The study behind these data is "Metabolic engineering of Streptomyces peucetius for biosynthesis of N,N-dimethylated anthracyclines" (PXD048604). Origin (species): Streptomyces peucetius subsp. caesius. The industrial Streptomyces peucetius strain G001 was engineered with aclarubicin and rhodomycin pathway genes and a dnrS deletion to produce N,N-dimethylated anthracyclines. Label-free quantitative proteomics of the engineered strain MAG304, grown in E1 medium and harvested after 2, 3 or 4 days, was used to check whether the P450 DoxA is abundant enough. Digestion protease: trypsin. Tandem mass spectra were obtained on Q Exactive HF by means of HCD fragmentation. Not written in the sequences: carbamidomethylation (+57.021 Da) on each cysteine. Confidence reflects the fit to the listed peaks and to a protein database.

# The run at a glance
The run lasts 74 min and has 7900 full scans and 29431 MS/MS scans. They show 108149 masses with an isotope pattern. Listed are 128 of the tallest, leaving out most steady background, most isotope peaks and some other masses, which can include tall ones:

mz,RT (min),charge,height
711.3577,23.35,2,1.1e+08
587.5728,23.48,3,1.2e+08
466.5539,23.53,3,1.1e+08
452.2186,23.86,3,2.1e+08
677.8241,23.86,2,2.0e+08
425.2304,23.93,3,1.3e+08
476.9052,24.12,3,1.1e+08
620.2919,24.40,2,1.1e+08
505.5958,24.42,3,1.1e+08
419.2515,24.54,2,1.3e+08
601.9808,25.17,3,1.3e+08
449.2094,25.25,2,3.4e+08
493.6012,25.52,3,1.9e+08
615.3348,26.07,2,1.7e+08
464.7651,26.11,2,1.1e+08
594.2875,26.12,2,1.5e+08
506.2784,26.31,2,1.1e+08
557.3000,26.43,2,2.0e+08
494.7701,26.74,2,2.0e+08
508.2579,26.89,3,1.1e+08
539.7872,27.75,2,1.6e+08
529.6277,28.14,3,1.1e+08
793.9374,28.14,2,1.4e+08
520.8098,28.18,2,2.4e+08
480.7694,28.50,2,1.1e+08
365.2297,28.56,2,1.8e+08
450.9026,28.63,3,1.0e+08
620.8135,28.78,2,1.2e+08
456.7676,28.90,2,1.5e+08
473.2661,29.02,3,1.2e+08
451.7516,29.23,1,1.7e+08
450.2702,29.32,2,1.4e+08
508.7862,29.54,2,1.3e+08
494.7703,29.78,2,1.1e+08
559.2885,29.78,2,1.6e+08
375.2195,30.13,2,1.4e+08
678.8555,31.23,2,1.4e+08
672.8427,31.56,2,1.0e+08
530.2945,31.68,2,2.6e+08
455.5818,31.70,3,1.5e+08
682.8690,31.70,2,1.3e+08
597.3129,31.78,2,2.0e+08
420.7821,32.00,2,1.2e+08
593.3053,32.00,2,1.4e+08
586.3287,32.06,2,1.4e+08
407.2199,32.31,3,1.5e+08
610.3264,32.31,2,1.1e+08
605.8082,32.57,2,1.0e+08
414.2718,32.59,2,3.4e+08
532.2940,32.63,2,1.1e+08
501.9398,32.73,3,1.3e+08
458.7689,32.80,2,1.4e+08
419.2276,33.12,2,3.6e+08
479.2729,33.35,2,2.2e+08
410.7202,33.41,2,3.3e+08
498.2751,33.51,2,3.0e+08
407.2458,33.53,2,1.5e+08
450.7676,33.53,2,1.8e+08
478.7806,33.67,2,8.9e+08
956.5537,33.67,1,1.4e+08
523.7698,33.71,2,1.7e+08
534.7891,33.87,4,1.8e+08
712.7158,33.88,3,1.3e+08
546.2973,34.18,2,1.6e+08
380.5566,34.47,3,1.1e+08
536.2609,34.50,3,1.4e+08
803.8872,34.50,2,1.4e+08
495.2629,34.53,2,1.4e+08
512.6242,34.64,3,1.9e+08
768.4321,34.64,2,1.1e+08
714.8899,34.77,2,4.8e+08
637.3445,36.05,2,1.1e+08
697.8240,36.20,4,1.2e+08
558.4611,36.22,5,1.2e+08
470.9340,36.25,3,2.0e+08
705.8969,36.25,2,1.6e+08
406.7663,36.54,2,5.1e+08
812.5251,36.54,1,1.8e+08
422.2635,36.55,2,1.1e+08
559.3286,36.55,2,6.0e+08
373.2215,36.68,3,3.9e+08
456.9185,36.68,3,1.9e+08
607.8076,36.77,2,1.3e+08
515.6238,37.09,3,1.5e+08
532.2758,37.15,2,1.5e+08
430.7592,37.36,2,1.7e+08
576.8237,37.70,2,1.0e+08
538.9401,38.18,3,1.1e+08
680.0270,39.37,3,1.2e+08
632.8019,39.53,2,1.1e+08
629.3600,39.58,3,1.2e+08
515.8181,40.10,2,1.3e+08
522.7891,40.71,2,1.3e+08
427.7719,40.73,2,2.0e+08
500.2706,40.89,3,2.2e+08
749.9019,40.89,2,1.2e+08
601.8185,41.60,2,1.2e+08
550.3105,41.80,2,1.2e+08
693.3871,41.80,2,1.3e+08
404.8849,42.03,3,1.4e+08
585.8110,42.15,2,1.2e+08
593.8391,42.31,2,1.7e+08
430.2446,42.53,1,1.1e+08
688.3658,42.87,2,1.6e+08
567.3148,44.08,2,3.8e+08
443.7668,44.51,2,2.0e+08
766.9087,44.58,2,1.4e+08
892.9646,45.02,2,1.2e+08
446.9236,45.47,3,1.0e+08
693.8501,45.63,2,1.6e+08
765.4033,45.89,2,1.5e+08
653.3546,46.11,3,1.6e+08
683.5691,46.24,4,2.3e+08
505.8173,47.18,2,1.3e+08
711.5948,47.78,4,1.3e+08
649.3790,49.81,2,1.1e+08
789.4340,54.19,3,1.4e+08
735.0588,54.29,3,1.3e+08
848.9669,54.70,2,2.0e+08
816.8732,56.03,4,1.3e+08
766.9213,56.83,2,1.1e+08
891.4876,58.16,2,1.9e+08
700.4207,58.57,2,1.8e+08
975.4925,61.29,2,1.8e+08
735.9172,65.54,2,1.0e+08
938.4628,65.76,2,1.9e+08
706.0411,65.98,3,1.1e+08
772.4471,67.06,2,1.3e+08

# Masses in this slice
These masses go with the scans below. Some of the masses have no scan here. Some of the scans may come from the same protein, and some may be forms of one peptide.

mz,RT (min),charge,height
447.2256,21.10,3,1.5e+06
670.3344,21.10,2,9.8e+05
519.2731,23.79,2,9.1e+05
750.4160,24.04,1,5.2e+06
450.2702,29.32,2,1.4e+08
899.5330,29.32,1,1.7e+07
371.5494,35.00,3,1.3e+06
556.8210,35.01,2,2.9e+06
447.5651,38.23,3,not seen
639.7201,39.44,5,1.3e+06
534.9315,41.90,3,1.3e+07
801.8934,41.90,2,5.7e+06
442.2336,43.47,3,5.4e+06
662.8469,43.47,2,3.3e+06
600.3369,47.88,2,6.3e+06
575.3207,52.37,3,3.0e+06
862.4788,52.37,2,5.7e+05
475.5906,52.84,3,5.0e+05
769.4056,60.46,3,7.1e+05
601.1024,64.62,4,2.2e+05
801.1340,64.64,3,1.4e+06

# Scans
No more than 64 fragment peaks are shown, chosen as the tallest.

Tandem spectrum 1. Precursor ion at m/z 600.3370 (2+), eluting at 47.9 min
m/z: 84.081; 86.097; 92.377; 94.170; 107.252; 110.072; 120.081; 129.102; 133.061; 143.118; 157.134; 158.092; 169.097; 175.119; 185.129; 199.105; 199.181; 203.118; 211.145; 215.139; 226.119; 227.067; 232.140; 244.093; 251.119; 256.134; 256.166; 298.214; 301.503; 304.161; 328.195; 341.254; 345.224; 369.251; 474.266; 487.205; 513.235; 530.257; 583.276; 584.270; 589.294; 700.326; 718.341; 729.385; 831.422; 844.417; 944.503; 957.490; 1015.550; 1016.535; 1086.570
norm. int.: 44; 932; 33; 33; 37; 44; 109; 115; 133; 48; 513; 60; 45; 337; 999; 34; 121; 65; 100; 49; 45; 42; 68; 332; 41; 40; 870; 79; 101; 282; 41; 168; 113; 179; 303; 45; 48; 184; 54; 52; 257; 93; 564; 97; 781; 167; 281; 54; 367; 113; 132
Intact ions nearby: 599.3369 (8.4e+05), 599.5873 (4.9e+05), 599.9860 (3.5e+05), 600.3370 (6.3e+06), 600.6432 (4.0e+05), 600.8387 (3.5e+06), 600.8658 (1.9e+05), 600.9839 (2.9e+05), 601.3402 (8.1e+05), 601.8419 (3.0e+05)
Fragment assignments:
m/z 175.119: y1 +R
m/z 232.140: y2 +G
m/z 345.224: y3 +L
m/z 474.266: y4 +E
m/z 589.294: y5 +D
m/z 718.341: y6 +E
m/z 831.422: y7 +I
m/z 944.503: y8 +L
m/z 1015.550: y9 +A
m/z 1086.570: y10 +A
m/z 185.129: b2 +IA
m/z 256.166: b3 +A
m/z 369.251: b4 +L
m/z 158.092: y1-17
m/z 328.195: y3-17
m/z 700.326: y6-18
m/z 157.134: a2
m/z 341.254: a4
m/z 298.214: int. ALI
m/z 487.205: int. IEDE
m/z 86.097: imm L/I
Proposed peptides:
* IAALIEDELGR (confidence 0.99)

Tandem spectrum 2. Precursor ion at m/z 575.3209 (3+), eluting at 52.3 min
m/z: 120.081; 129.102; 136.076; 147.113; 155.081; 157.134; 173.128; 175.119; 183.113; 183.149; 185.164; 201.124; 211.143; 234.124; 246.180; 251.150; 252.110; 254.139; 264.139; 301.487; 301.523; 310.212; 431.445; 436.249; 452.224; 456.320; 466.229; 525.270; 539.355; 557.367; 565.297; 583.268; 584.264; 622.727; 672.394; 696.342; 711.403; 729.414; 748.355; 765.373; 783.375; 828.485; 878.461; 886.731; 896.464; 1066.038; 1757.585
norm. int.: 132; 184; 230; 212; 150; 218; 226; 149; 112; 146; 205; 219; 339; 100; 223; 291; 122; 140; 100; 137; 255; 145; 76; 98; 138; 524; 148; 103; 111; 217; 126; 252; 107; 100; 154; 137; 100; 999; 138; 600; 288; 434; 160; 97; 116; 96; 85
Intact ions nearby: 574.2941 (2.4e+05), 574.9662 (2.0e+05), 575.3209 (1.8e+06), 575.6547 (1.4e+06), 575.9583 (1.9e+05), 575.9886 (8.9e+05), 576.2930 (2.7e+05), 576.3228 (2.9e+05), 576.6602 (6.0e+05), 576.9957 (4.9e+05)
Fragment assignments:
m/z 147.113: y1 +K
m/z 246.180: y2 +V
m/z 456.320: y4 +PL
m/z 557.367: y5 +T
m/z 672.394: y6 +D
m/z 729.414: y7 +G
m/z 828.485: y8 +V
m/z 251.150: b2 +IH
m/z 452.224: b4 +NS
m/z 583.268: b5 +M
m/z 696.342: b6 +I
m/z 783.375: b7 +S
m/z 896.464: b8 +L
m/z 129.102: y1-18
m/z 539.355: y5-18
m/z 711.403: y7-18
m/z 765.373: b7-18
m/z 878.461: b8-18
m/z 173.128: int. IS-28
m/z 183.113: int. IS-18
m/z 183.149: int. PL-28
m/z 201.124: int. IS
m/z 211.143: int. PL
m/z 252.110: int. HN
m/z 310.212: int. PLV
Proposed peptides:
* IHNSMISLVGDTPLVK (confidence 0.99)

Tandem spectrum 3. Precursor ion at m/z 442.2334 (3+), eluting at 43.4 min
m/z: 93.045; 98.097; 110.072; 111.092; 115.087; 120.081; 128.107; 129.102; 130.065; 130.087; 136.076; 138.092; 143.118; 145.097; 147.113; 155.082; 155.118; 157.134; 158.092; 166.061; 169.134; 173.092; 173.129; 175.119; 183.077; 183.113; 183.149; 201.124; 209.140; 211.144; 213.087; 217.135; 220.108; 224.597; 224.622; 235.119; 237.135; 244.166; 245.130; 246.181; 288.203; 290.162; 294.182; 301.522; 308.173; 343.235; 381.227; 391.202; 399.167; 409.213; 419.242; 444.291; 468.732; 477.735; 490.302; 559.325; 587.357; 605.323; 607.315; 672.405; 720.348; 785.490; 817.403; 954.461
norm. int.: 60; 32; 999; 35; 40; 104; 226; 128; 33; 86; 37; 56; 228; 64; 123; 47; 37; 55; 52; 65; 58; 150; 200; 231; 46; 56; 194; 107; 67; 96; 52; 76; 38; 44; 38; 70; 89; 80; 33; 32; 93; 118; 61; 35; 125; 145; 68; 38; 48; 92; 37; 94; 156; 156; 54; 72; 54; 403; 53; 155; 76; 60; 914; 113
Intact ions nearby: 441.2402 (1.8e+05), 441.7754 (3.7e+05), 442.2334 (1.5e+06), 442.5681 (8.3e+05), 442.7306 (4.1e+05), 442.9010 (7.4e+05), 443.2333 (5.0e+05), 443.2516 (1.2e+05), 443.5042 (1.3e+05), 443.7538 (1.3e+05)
Fragment assignments:
m/z 175.119: y1 +R
m/z 288.203: y2 +L
m/z 419.242: y3 +M
m/z 605.323: y4 +W
m/z 720.348: y5 +D
m/z 817.403: y6 +P
m/z 954.461: y7 +H
m/z 477.735: y7(2+)
m/z 409.213: y10(3+) +TAV
m/z 201.124: b2 +VT
m/z 158.092: y1-17
m/z 468.732: y7-18(2+)
m/z 183.113: b2-18
m/z 173.129: a2
m/z 244.166: a3
m/z 145.097: int. TA-28
m/z 155.082: int. TA-18
m/z 173.092: int. TA
m/z 209.140: int. VH-28
m/z 213.087: int. PD
m/z 235.119: int. HP
m/z 237.135: int. VH
m/z 245.130: int. ML
m/z 308.173: int. AVH
m/z 399.167: int. PDW
m/z 110.072: imm H
Proposed peptides:
* VTAVHPDWMLR (confidence 0.99)

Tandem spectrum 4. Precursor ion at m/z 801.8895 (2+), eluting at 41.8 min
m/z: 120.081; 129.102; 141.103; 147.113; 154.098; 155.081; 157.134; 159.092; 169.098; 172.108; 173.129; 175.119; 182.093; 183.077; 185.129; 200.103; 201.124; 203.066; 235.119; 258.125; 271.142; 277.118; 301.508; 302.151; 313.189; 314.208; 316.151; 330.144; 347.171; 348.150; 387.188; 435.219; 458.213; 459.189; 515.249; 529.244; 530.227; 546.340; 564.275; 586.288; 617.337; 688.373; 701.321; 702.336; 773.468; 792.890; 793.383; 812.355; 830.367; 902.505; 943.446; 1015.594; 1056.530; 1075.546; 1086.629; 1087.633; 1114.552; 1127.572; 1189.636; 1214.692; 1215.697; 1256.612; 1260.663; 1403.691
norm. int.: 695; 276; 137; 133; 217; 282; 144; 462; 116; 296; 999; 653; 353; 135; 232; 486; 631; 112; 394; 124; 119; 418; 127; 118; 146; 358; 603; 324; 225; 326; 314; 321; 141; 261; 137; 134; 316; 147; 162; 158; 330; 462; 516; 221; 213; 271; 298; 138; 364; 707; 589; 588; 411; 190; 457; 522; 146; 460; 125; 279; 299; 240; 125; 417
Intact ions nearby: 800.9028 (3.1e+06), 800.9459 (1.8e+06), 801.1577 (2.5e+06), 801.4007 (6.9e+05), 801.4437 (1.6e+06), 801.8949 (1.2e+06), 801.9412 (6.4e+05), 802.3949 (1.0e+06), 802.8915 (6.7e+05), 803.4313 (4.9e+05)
Fragment assignments:
m/z 147.113: y1 +K
m/z 435.219: y5
m/z 701.321: y7 +HE
m/z 830.367: y8 +E
m/z 943.446: y9 +L
m/z 1056.530: y10 +L
m/z 1127.572: y11 +A
m/z 1256.612: y12 +E
m/z 1403.691: y13 +F
m/z 702.336: y13(2+)
m/z 200.103: b2 +QA
m/z 347.171: b3 +F
m/z 129.102: y1-18
m/z 812.355: y8-18
m/z 182.093: b2-18
m/z 183.077: b2-17
m/z 330.144: b3-17
m/z 459.189: b4-17
m/z 529.244: b5-18
m/z 530.227: b5-17
m/z 172.108: a2
m/z 792.890: prec-18(2+)
m/z 793.383: prec-17(2+)
m/z 120.081: imm F
Proposed peptides:
* QAFEALLEHESGGSK (confidence 0.90)

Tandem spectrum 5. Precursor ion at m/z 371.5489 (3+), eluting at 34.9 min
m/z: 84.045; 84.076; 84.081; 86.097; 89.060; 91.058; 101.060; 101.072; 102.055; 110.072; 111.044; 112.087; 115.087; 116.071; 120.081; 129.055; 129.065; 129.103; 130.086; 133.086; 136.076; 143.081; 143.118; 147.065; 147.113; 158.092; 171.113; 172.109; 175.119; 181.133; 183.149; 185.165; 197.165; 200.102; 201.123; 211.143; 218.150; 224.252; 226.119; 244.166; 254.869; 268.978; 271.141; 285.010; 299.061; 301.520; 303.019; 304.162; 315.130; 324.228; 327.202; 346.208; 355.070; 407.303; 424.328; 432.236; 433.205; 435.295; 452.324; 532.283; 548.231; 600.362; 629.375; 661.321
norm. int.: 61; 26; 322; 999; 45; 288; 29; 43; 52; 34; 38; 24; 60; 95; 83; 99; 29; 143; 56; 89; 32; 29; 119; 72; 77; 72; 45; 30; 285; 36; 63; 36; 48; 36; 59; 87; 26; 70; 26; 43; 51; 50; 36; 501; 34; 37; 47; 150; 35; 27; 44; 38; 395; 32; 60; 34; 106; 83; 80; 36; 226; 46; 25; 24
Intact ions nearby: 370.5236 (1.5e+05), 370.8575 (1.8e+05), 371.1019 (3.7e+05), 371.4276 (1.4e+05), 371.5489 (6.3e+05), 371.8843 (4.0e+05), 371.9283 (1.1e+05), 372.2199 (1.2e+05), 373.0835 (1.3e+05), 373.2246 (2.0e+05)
Fragment assignments:
m/z 175.119: y1 +R
m/z 304.162: y2 +E
m/z 433.205: y3 +E
m/z 548.231: y4 +D
m/z 661.321: y5 +I
m/z 452.324: b4
m/z 158.092: y1-17
m/z 435.295: b4-17
m/z 218.150: b4-17(2+)
m/z 424.328: a4
m/z 324.228: int. LPL
m/z 84.045: imm E-18
m/z 84.081: imm K-17
m/z 86.097: imm L/I
m/z 102.055: imm E
m/z 112.087: imm R-17
Proposed peptides:
* KLPLIDEER (confidence 0.99)

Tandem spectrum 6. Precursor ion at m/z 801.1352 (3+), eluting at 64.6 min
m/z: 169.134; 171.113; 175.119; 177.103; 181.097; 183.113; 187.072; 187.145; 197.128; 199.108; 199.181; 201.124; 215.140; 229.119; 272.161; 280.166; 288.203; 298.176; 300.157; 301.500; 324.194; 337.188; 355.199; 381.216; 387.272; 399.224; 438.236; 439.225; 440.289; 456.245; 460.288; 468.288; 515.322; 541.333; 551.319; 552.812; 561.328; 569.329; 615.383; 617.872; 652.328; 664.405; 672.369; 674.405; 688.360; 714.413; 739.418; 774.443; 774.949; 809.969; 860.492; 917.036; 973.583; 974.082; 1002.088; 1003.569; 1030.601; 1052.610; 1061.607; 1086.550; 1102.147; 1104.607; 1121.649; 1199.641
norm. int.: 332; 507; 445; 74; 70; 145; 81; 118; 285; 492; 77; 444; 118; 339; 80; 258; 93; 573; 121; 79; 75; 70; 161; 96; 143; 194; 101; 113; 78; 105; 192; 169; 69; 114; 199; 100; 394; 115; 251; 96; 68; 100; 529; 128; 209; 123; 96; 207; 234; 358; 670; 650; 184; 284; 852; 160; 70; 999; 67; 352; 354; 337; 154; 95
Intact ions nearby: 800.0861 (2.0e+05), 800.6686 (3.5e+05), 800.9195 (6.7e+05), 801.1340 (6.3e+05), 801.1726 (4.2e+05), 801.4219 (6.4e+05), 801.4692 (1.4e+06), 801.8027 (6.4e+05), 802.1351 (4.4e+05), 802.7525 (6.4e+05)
Fragment assignments:
m/z 175.119: y1 +R
m/z 387.272: y3 +LV
m/z 714.413: y6 +PTE
m/z 1121.649: y10
m/z 561.328: y10(2+)
m/z 617.872: y11(2+) +L
m/z 674.405: y12(2+) +L
m/z 774.443: y14(2+) +AE
m/z 809.969: y15(2+) +A
m/z 860.492: y16(2+) +T
m/z 917.036: y17(2+) +L
m/z 973.583: y18(2+) +L
m/z 1002.088: y19(2+) +G
m/z 1052.610: y20(2+) +T
m/z 1102.147: y21(2+) +V
m/z 199.108: b2 +TP
m/z 298.176: b3 +V
m/z 399.224: b4 +T
m/z 456.245: b5 +G
m/z 569.329: b6 +L
m/z 1104.607: y10-17
m/z 552.812: y10-17(2+)
m/z 181.097: b2-18
m/z 280.166: b3-18
m/z 381.216: b4-18
m/z 438.236: b5-18
m/z 551.319: b6-18
m/z 664.405: b7-18
m/z 171.113: a2
m/z 541.333: a6
m/z 169.134: int. PV-28
m/z 183.113: int. VT-18
m/z 187.145: int. LT-28
m/z 197.128: int. PV
m/z 201.124: int. VT
m/z 215.140: int. LT
m/z 272.161: int. TGL
m/z 355.199: int. PVTG
m/z 774.949: y14(2+) iso1
m/z 974.082: y18(2+) iso1
Proposed peptides:
* TPVTGLLTAAELLPPGRPTELVR (confidence 0.99)

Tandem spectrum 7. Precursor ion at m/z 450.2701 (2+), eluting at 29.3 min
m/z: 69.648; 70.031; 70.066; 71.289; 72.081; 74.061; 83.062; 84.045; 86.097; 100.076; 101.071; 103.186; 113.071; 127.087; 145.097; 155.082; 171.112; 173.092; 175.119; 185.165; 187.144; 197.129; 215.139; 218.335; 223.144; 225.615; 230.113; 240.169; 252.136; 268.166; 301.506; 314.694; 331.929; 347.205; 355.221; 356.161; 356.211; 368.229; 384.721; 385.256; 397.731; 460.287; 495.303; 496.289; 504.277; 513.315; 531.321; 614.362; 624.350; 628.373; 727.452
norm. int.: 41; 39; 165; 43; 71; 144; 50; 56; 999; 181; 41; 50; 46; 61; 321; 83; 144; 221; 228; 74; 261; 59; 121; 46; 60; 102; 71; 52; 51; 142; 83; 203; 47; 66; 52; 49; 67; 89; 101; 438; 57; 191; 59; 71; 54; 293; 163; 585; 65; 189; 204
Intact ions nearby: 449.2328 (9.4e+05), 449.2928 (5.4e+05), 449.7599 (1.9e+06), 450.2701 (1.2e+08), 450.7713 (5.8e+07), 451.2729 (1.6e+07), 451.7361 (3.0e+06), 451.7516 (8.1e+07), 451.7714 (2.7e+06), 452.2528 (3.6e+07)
Fragment assignments:
m/z 175.119: y1 +R
m/z 385.256: y3 +PL
m/z 513.315: y4 +Q
m/z 614.362: y5 +T
m/z 727.452: y6 +L
m/z 173.092: b2 +AT
m/z 368.229: y3-17
m/z 495.303: y4-18
m/z 496.289: y4-17
m/z 355.221: y6-18(2+)
m/z 155.082: b2-18
m/z 268.166: b3-18
m/z 145.097: a2
m/z 187.144: int. TL-28
m/z 197.129: int. TL-18
m/z 215.139: int. TL
m/z 230.113: int. TQ
m/z 70.066: imm P
m/z 74.061: imm T
m/z 84.045: imm Q-17
m/z 86.097: imm L/I
m/z 101.071: imm Q
Proposed peptides:
* ATLTQPLR (confidence 0.98)

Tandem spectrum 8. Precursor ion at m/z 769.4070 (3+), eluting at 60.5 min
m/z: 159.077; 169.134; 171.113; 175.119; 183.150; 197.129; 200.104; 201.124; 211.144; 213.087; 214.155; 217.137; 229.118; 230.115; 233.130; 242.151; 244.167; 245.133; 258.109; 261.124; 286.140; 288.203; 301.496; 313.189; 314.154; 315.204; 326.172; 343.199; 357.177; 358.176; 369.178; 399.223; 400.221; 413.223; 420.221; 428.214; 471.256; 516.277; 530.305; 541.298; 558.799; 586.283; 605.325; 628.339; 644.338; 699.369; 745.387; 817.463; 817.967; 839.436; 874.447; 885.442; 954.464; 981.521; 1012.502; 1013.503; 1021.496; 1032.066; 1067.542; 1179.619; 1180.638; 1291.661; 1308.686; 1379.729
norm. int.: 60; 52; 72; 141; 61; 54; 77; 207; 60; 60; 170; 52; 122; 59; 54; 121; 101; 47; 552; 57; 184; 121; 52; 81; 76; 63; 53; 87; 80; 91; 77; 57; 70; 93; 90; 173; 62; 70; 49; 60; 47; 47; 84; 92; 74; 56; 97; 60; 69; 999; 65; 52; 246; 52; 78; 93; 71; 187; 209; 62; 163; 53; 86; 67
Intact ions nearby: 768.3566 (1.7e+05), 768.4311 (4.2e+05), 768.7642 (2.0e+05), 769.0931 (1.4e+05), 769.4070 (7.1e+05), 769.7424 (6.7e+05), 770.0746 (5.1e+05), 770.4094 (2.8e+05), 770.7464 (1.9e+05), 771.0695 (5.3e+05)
Fragment assignments:
m/z 175.119: y1 +R
m/z 288.203: y2 +L
m/z 605.325: y5 +TSE
m/z 839.436: y7 +PH
m/z 420.221: y7(2+)
m/z 954.464: y8 +D
m/z 1067.542: y9 +I
m/z 1180.638: y10 +L
m/z 1308.686: y11 +Q
m/z 1379.729: y12 +A
m/z 258.109: b3 +AAD
m/z 428.214: b5 +LG
m/z 541.298: b6 +I
m/z 400.221: y3-17
m/z 1291.661: y11-17
m/z 874.447: y16-18(2+)
m/z 230.115: a3
m/z 159.077: int. SA
m/z 171.113: int. LG
m/z 200.104: int. AQ
m/z 201.124: int. LS
m/z 213.087: int. DP
m/z 214.155: int. QL-28
m/z 229.118: int. DL
m/z 242.151: int. QL
m/z 286.140: int. DLG
m/z 313.189: int. AQL
m/z 326.172: int. IDP
m/z 343.199: int. LSAA
m/z 357.177: int. ADLG
m/z 399.223: int. DLGI
Proposed peptides:
* AADLGIDLSAAQLIDPHTSELR (confidence 0.99)

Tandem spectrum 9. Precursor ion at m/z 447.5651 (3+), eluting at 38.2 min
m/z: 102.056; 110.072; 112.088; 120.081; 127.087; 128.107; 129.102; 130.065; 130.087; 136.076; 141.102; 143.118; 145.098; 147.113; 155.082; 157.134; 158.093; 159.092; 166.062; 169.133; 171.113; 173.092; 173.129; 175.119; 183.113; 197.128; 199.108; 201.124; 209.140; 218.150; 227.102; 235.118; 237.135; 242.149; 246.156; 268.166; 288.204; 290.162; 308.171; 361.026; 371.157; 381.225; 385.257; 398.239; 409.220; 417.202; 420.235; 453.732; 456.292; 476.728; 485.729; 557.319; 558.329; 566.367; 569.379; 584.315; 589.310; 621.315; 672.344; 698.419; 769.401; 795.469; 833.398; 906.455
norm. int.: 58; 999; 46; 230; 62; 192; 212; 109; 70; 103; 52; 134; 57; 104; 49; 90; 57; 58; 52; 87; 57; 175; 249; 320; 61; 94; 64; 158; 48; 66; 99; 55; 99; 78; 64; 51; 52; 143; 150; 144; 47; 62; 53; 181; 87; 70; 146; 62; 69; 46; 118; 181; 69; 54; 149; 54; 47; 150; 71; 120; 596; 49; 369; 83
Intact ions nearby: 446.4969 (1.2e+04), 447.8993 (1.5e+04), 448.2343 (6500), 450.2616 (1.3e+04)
Against scan 3, the neutral mass is about 16.00 Da heavier. The peaks in common include that scan's b2, y1 and y2. Moved by the same mass, divided by the ion's charge: scan 3's y4 to 621.315, y6 to 833.398, y7(2+) to 485.729.
Fragment assignments:
m/z 175.119: y1 +R
m/z 288.204: y2 +L
m/z 621.315: y4 +WM(ox)
m/z 833.398: y6 +PD
m/z 417.202: y6(2+)
m/z 485.729: y7(2+) +H
m/z 201.124: b2 +VT
m/z 906.455: b8
m/z 453.732: b8(2+)
m/z 158.093: y1-17
m/z 557.319: y4-64
m/z 672.344: y5-64
m/z 769.401: y6-64
m/z 476.728: y7-18(2+)
m/z 183.113: b2-18
m/z 173.129: a2
m/z 308.171: int. AVH
m/z 409.220: int. TAVH
m/z 110.072: imm H
m/z 112.088: imm R-17
m/z 159.092: imm W
Proposed peptides:
* VTAVHPDWM(ox)LR (confidence 0.99)

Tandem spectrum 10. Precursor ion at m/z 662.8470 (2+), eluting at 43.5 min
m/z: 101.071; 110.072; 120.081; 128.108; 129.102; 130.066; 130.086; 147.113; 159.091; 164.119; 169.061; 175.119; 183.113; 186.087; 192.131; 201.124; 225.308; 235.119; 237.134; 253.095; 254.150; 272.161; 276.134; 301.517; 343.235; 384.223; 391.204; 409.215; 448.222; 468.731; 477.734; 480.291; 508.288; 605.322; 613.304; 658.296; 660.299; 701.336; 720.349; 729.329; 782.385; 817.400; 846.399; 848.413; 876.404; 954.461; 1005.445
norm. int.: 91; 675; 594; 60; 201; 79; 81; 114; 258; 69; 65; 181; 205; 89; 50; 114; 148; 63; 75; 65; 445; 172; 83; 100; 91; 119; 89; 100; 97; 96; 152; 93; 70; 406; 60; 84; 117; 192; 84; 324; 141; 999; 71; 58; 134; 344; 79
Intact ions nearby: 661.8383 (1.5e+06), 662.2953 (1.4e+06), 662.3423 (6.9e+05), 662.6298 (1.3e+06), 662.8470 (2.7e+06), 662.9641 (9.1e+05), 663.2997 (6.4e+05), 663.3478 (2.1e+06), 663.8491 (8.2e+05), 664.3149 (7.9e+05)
Same neutral mass as scan 3, in a different charge state and at about the same time. The peaks in common include that scan's b2, y1, y4, y5, y6, y7 and y7(2+).
Fragment assignments:
m/z 175.119: y1 +R
m/z 605.322: y4 +WML
m/z 720.349: y5 +D
m/z 817.400: y6 +P
m/z 954.461: y7 +H
m/z 477.734: y7(2+)
m/z 201.124: b2 +VT
m/z 272.161: b3 +A
m/z 508.288: b5 +VH
m/z 468.731: y7-18(2+)
m/z 183.113: b2-18
m/z 254.150: b3-18
m/z 480.291: a5
m/z 235.119: int. HP
m/z 237.134: int. VH
m/z 110.072: imm H
m/z 159.091: imm W
Proposed peptides:
* VTAVHPDWMLR (confidence 0.99)

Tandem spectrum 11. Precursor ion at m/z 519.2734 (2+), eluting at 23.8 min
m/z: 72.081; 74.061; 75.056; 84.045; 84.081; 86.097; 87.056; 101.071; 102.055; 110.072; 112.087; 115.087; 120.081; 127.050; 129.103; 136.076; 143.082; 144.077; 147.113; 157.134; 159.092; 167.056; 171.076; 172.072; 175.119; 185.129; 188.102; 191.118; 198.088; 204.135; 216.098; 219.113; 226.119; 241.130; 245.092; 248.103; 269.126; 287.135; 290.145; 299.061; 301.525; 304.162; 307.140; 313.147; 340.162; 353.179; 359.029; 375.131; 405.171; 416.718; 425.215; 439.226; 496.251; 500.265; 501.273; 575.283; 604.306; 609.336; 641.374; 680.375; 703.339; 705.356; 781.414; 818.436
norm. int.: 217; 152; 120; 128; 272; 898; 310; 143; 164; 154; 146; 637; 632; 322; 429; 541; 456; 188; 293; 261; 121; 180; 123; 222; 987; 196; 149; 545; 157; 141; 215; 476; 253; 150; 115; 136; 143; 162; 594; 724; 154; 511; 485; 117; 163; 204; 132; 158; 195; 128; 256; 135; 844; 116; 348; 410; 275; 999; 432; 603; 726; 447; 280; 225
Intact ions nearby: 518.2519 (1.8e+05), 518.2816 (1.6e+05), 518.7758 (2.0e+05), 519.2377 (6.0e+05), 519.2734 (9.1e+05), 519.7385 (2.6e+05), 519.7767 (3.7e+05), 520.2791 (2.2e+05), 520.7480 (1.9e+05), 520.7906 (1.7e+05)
Fragment assignments:
m/z 175.119: y1 +R
m/z 425.215: y3 +YS
m/z 496.251: y4 +A
m/z 609.336: y5 +I
m/z 680.375: y6 +A
m/z 781.414: y7 +T
m/z 143.082: b2 +AA
m/z 439.226: y8-18(2+)
m/z 340.162: b4-18
m/z 115.087: a2
m/z 269.126: int. ANT-18
m/z 287.135: int. ANT
m/z 74.061: imm T
m/z 86.097: imm L/I
m/z 87.056: imm N
m/z 112.087: imm R-17
m/z 136.076: imm Y
Proposed peptides:
* AANTAIAYSR (confidence 0.99)

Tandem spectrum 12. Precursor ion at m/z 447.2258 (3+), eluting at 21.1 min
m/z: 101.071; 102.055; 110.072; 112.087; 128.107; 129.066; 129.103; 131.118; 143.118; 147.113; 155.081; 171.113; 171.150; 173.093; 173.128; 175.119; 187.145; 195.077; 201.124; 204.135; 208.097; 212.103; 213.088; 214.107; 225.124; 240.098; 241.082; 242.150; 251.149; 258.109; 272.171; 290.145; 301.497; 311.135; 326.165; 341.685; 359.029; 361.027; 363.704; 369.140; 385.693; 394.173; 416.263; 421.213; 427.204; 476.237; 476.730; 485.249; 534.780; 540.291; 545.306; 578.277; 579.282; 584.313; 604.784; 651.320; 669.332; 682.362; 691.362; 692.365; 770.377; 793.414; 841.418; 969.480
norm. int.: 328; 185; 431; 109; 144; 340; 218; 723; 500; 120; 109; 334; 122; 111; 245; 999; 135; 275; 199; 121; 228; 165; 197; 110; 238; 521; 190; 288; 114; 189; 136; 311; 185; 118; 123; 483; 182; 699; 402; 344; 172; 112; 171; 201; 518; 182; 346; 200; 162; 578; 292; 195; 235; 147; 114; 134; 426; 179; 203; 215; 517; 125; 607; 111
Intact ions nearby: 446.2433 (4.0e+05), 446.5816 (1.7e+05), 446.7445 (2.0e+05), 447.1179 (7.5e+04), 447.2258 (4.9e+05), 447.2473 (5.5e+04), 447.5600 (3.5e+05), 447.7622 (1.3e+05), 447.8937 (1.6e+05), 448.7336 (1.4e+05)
Fragment assignments:
m/z 175.119: y1 +R
m/z 290.145: y2 +D
m/z 427.204: y3 +H
m/z 214.107: y3(2+)
m/z 540.291: y4 +L
m/z 669.332: y5 +E
m/z 770.377: y6 +T
m/z 385.693: y6(2+)
m/z 841.418: y7 +A
m/z 421.213: y7(2+)
m/z 969.480: y8 +Q
m/z 485.249: y8(2+)
m/z 242.150: b2 +LQ
m/z 651.320: y5-18
m/z 326.165: y5-18(2+)
m/z 476.237: y8-18(2+)
m/z 476.730: y8-17(2+)
m/z 604.784: y10-18(2+)
m/z 225.124: b2-17
m/z 101.071: imm Q
m/z 102.055: imm E
m/z 110.072: imm H
m/z 112.087: imm R-17
Proposed peptides:
* LQEQATELHDR (confidence 0.99)

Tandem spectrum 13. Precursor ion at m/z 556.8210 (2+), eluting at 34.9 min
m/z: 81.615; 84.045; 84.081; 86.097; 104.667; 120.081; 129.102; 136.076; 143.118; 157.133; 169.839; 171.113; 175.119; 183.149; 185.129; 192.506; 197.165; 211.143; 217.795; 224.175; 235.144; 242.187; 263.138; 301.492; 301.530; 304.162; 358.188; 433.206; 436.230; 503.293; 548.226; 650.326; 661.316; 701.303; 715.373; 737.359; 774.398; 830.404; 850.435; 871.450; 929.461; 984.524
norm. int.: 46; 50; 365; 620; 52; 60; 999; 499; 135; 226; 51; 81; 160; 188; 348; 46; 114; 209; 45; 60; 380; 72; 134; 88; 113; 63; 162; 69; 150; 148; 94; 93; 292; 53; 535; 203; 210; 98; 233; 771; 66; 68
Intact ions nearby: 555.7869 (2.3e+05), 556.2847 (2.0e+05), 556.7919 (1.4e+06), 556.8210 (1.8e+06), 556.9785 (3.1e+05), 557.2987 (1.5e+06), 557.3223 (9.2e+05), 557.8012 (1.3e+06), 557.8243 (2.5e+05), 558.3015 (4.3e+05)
The same neutral mass as scan 5, in a different charge state and at about the same time. The peaks in common include that scan's y1, y2, y3, y4 and y5.
Fragment assignments:
m/z 175.119: y1 +R
m/z 304.162: y2 +E
m/z 433.206: y3 +E
m/z 548.226: y4 +D
m/z 661.316: y5 +I
m/z 774.398: y6 +L
m/z 871.450: y7 +P
m/z 436.230: y7(2+)
m/z 984.524: y8 +L
m/z 242.187: b2 +KL
m/z 224.175: b2-18
m/z 84.045: imm E-18
m/z 84.081: imm K-17
m/z 86.097: imm L/I
Proposed peptides:
* KLPLIDEER (confidence 0.99)

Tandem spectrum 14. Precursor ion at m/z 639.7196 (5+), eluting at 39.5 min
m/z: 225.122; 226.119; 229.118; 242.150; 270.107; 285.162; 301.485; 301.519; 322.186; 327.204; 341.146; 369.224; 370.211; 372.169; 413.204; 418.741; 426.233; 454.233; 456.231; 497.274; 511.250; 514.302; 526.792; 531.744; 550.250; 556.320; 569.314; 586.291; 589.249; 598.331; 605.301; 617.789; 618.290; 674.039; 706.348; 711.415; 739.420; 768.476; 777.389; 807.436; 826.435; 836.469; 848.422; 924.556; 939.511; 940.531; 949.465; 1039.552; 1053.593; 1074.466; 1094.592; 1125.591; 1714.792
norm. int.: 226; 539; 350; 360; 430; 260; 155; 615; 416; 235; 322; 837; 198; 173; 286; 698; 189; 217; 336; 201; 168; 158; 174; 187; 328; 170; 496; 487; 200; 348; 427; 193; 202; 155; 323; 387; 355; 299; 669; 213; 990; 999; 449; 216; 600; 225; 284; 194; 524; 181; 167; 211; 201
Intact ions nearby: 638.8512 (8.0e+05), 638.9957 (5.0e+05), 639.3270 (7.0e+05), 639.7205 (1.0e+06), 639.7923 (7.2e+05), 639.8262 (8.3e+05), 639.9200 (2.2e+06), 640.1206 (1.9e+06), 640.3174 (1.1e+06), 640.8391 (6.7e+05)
Fragment assignments:
m/z 456.231: y4
m/z 569.314: y5 +L
m/z 285.162: y5(2+)
m/z 739.420: y7 +GI
m/z 370.211: y7(2+)
m/z 836.469: y8 +P
m/z 418.741: y8(2+)
Proposed peptides:
* LVGCEPAGHGIETGEHAATLTAGEPGILHGSR (confidence 0.60)
* something else (confidence 0.40)
Probably mixed in: GPDALDLTQPPR (2+), giving b3 270.107, b4 341.146, y3 369.224, y5 598.331, y6 711.415, y7 826.435, y10 1125.591

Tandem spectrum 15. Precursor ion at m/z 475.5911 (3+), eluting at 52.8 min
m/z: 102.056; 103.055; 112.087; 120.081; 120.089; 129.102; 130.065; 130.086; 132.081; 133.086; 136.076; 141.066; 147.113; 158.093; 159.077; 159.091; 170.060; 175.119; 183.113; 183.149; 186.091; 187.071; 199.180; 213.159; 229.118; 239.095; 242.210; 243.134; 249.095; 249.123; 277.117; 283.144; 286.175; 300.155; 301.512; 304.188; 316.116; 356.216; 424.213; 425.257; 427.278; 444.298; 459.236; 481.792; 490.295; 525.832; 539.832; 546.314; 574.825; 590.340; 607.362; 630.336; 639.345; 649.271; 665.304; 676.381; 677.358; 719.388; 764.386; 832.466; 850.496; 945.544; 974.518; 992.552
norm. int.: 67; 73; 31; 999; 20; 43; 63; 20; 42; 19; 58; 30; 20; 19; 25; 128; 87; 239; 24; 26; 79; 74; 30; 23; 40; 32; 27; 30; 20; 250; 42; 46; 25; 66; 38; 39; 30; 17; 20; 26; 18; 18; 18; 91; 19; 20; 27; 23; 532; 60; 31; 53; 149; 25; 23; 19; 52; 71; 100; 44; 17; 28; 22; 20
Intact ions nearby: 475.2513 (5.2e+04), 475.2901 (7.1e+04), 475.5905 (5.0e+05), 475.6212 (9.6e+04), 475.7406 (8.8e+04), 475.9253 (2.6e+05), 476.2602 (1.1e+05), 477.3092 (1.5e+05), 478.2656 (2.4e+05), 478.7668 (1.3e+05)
Fragment assignments:
m/z 175.119: y1 +R
m/z 444.298: y3 +LR
m/z 607.362: y4 +Y
m/z 304.188: y4(2+)
m/z 425.257: y6(2+) +LE
m/z 481.792: y7(2+) +L
m/z 546.314: y8(2+) +E
m/z 574.825: y9(2+) +G
m/z 639.345: y10(2+) +E
m/z 277.117: b2 +FE
m/z 158.093: y1-17
m/z 427.278: y3-17
m/z 590.340: y4-17
m/z 719.388: y5-17
m/z 832.466: y6-17
m/z 945.544: y7-17
m/z 630.336: y10-18(2+)
m/z 249.123: a2
m/z 159.077: int. EG-28
m/z 187.071: int. EG
m/z 243.134: int. EL
m/z 300.155: int. GEL
m/z 316.116: int. EGE
m/z 356.216: int. ELL
m/z 102.056: imm E
m/z 112.087: imm R-17
m/z 120.081: imm F
m/z 136.076: imm Y
Proposed peptides:
* FEGELLEYLRR (confidence 0.99)

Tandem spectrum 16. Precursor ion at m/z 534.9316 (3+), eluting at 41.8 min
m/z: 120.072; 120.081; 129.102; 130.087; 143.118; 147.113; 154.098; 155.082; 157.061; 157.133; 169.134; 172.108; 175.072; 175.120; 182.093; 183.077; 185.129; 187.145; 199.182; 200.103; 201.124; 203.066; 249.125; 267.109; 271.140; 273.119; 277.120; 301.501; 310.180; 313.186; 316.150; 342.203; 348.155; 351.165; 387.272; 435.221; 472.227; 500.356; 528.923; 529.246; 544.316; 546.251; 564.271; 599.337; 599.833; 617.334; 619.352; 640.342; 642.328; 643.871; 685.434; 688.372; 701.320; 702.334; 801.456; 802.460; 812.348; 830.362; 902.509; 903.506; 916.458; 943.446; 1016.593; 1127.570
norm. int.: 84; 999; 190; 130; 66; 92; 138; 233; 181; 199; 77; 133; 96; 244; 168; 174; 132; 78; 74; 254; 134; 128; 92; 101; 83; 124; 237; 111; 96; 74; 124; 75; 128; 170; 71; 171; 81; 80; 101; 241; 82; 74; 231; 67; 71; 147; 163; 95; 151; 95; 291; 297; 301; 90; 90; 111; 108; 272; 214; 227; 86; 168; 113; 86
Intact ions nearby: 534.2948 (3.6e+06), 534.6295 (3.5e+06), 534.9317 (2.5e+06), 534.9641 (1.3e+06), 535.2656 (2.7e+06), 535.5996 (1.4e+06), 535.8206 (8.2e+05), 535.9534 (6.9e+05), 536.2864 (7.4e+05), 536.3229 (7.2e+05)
The same neutral mass as scan 4, in a different charge state and at about the same time. Shared peaks include scan 4's b2, y1, y5, y7, y8, y9, y11 and y13(2+).
Fragment assignments:
m/z 147.113: y1 +K
m/z 435.221: y5
m/z 564.271: y6 +E
m/z 701.320: y7 +H
m/z 351.165: y7(2+)
m/z 830.362: y8 +E
m/z 943.446: y9 +L
m/z 472.227: y9(2+)
m/z 1127.570: y11 +AL
m/z 702.334: y13(2+) +FE
m/z 200.103: b2 +QA
m/z 129.102: y1-18
m/z 130.087: y1-17
m/z 546.251: y6-18
m/z 812.348: y8-18
m/z 182.093: b2-18
m/z 183.077: b2-17
m/z 642.328: b6-18
m/z 172.108: a2
m/z 528.923: prec-18(3+)
m/z 529.246: prec-17(3+)
m/z 157.133: int. AL-28
m/z 185.129: int. AL
m/z 249.125: int. FE-28
m/z 267.109: int. EH
m/z 277.120: int. FE
m/z 348.155: int. AFE
m/z 120.081: imm F
Proposed peptides:
* QAFEALLEHESGGSK (confidence 0.99)

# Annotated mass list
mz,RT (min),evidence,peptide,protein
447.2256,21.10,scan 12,LQEQATELHDR,-
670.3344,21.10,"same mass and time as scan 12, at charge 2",LQEQATELHDR,-
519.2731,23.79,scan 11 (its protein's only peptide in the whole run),AANTAIAYSR,Acyl-CoA synthetase (A0ABY6I3W4) (rests on one peptide)
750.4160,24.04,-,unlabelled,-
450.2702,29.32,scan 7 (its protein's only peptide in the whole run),ATLTQPLR,Alpha/beta hydrolase (A0ABY6IIC4) (rests on one peptide)
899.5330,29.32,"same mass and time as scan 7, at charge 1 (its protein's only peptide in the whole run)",ATLTQPLR,Alpha/beta hydrolase (A0ABY6IIC4) (rests on one peptide)
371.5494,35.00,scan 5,KLPLIDEER,-
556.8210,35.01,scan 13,KLPLIDEER,-
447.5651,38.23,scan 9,VTAVHPDWM(ox)LR,-
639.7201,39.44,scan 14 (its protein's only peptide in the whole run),LVGCEPAGHGIETGEHAATLTAGEPGILHGSR (uncertain),"trpB, if the peptide is right (rests on one peptide)"
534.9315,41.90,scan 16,QAFEALLEHESGGSK,-
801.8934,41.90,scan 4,QAFEALLEHESGGSK,-
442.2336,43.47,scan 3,VTAVHPDWMLR,-
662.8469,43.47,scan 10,VTAVHPDWMLR,-
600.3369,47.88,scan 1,IAALIEDELGR,-
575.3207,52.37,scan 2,IHNSMISLVGDTPLVK,-
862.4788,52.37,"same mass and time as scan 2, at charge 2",IHNSMISLVGDTPLVK,-
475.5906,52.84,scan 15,FEGELLEYLRR,-
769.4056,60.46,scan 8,AADLGIDLSAAQLIDPHTSELR,-
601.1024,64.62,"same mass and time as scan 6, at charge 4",TPVTGLLTAAELLPPGRPTELVR,histidine kinase (A0ABY6I9U9)
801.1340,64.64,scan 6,TPVTGLLTAAELLPPGRPTELVR,histidine kinase (A0ABY6I9U9)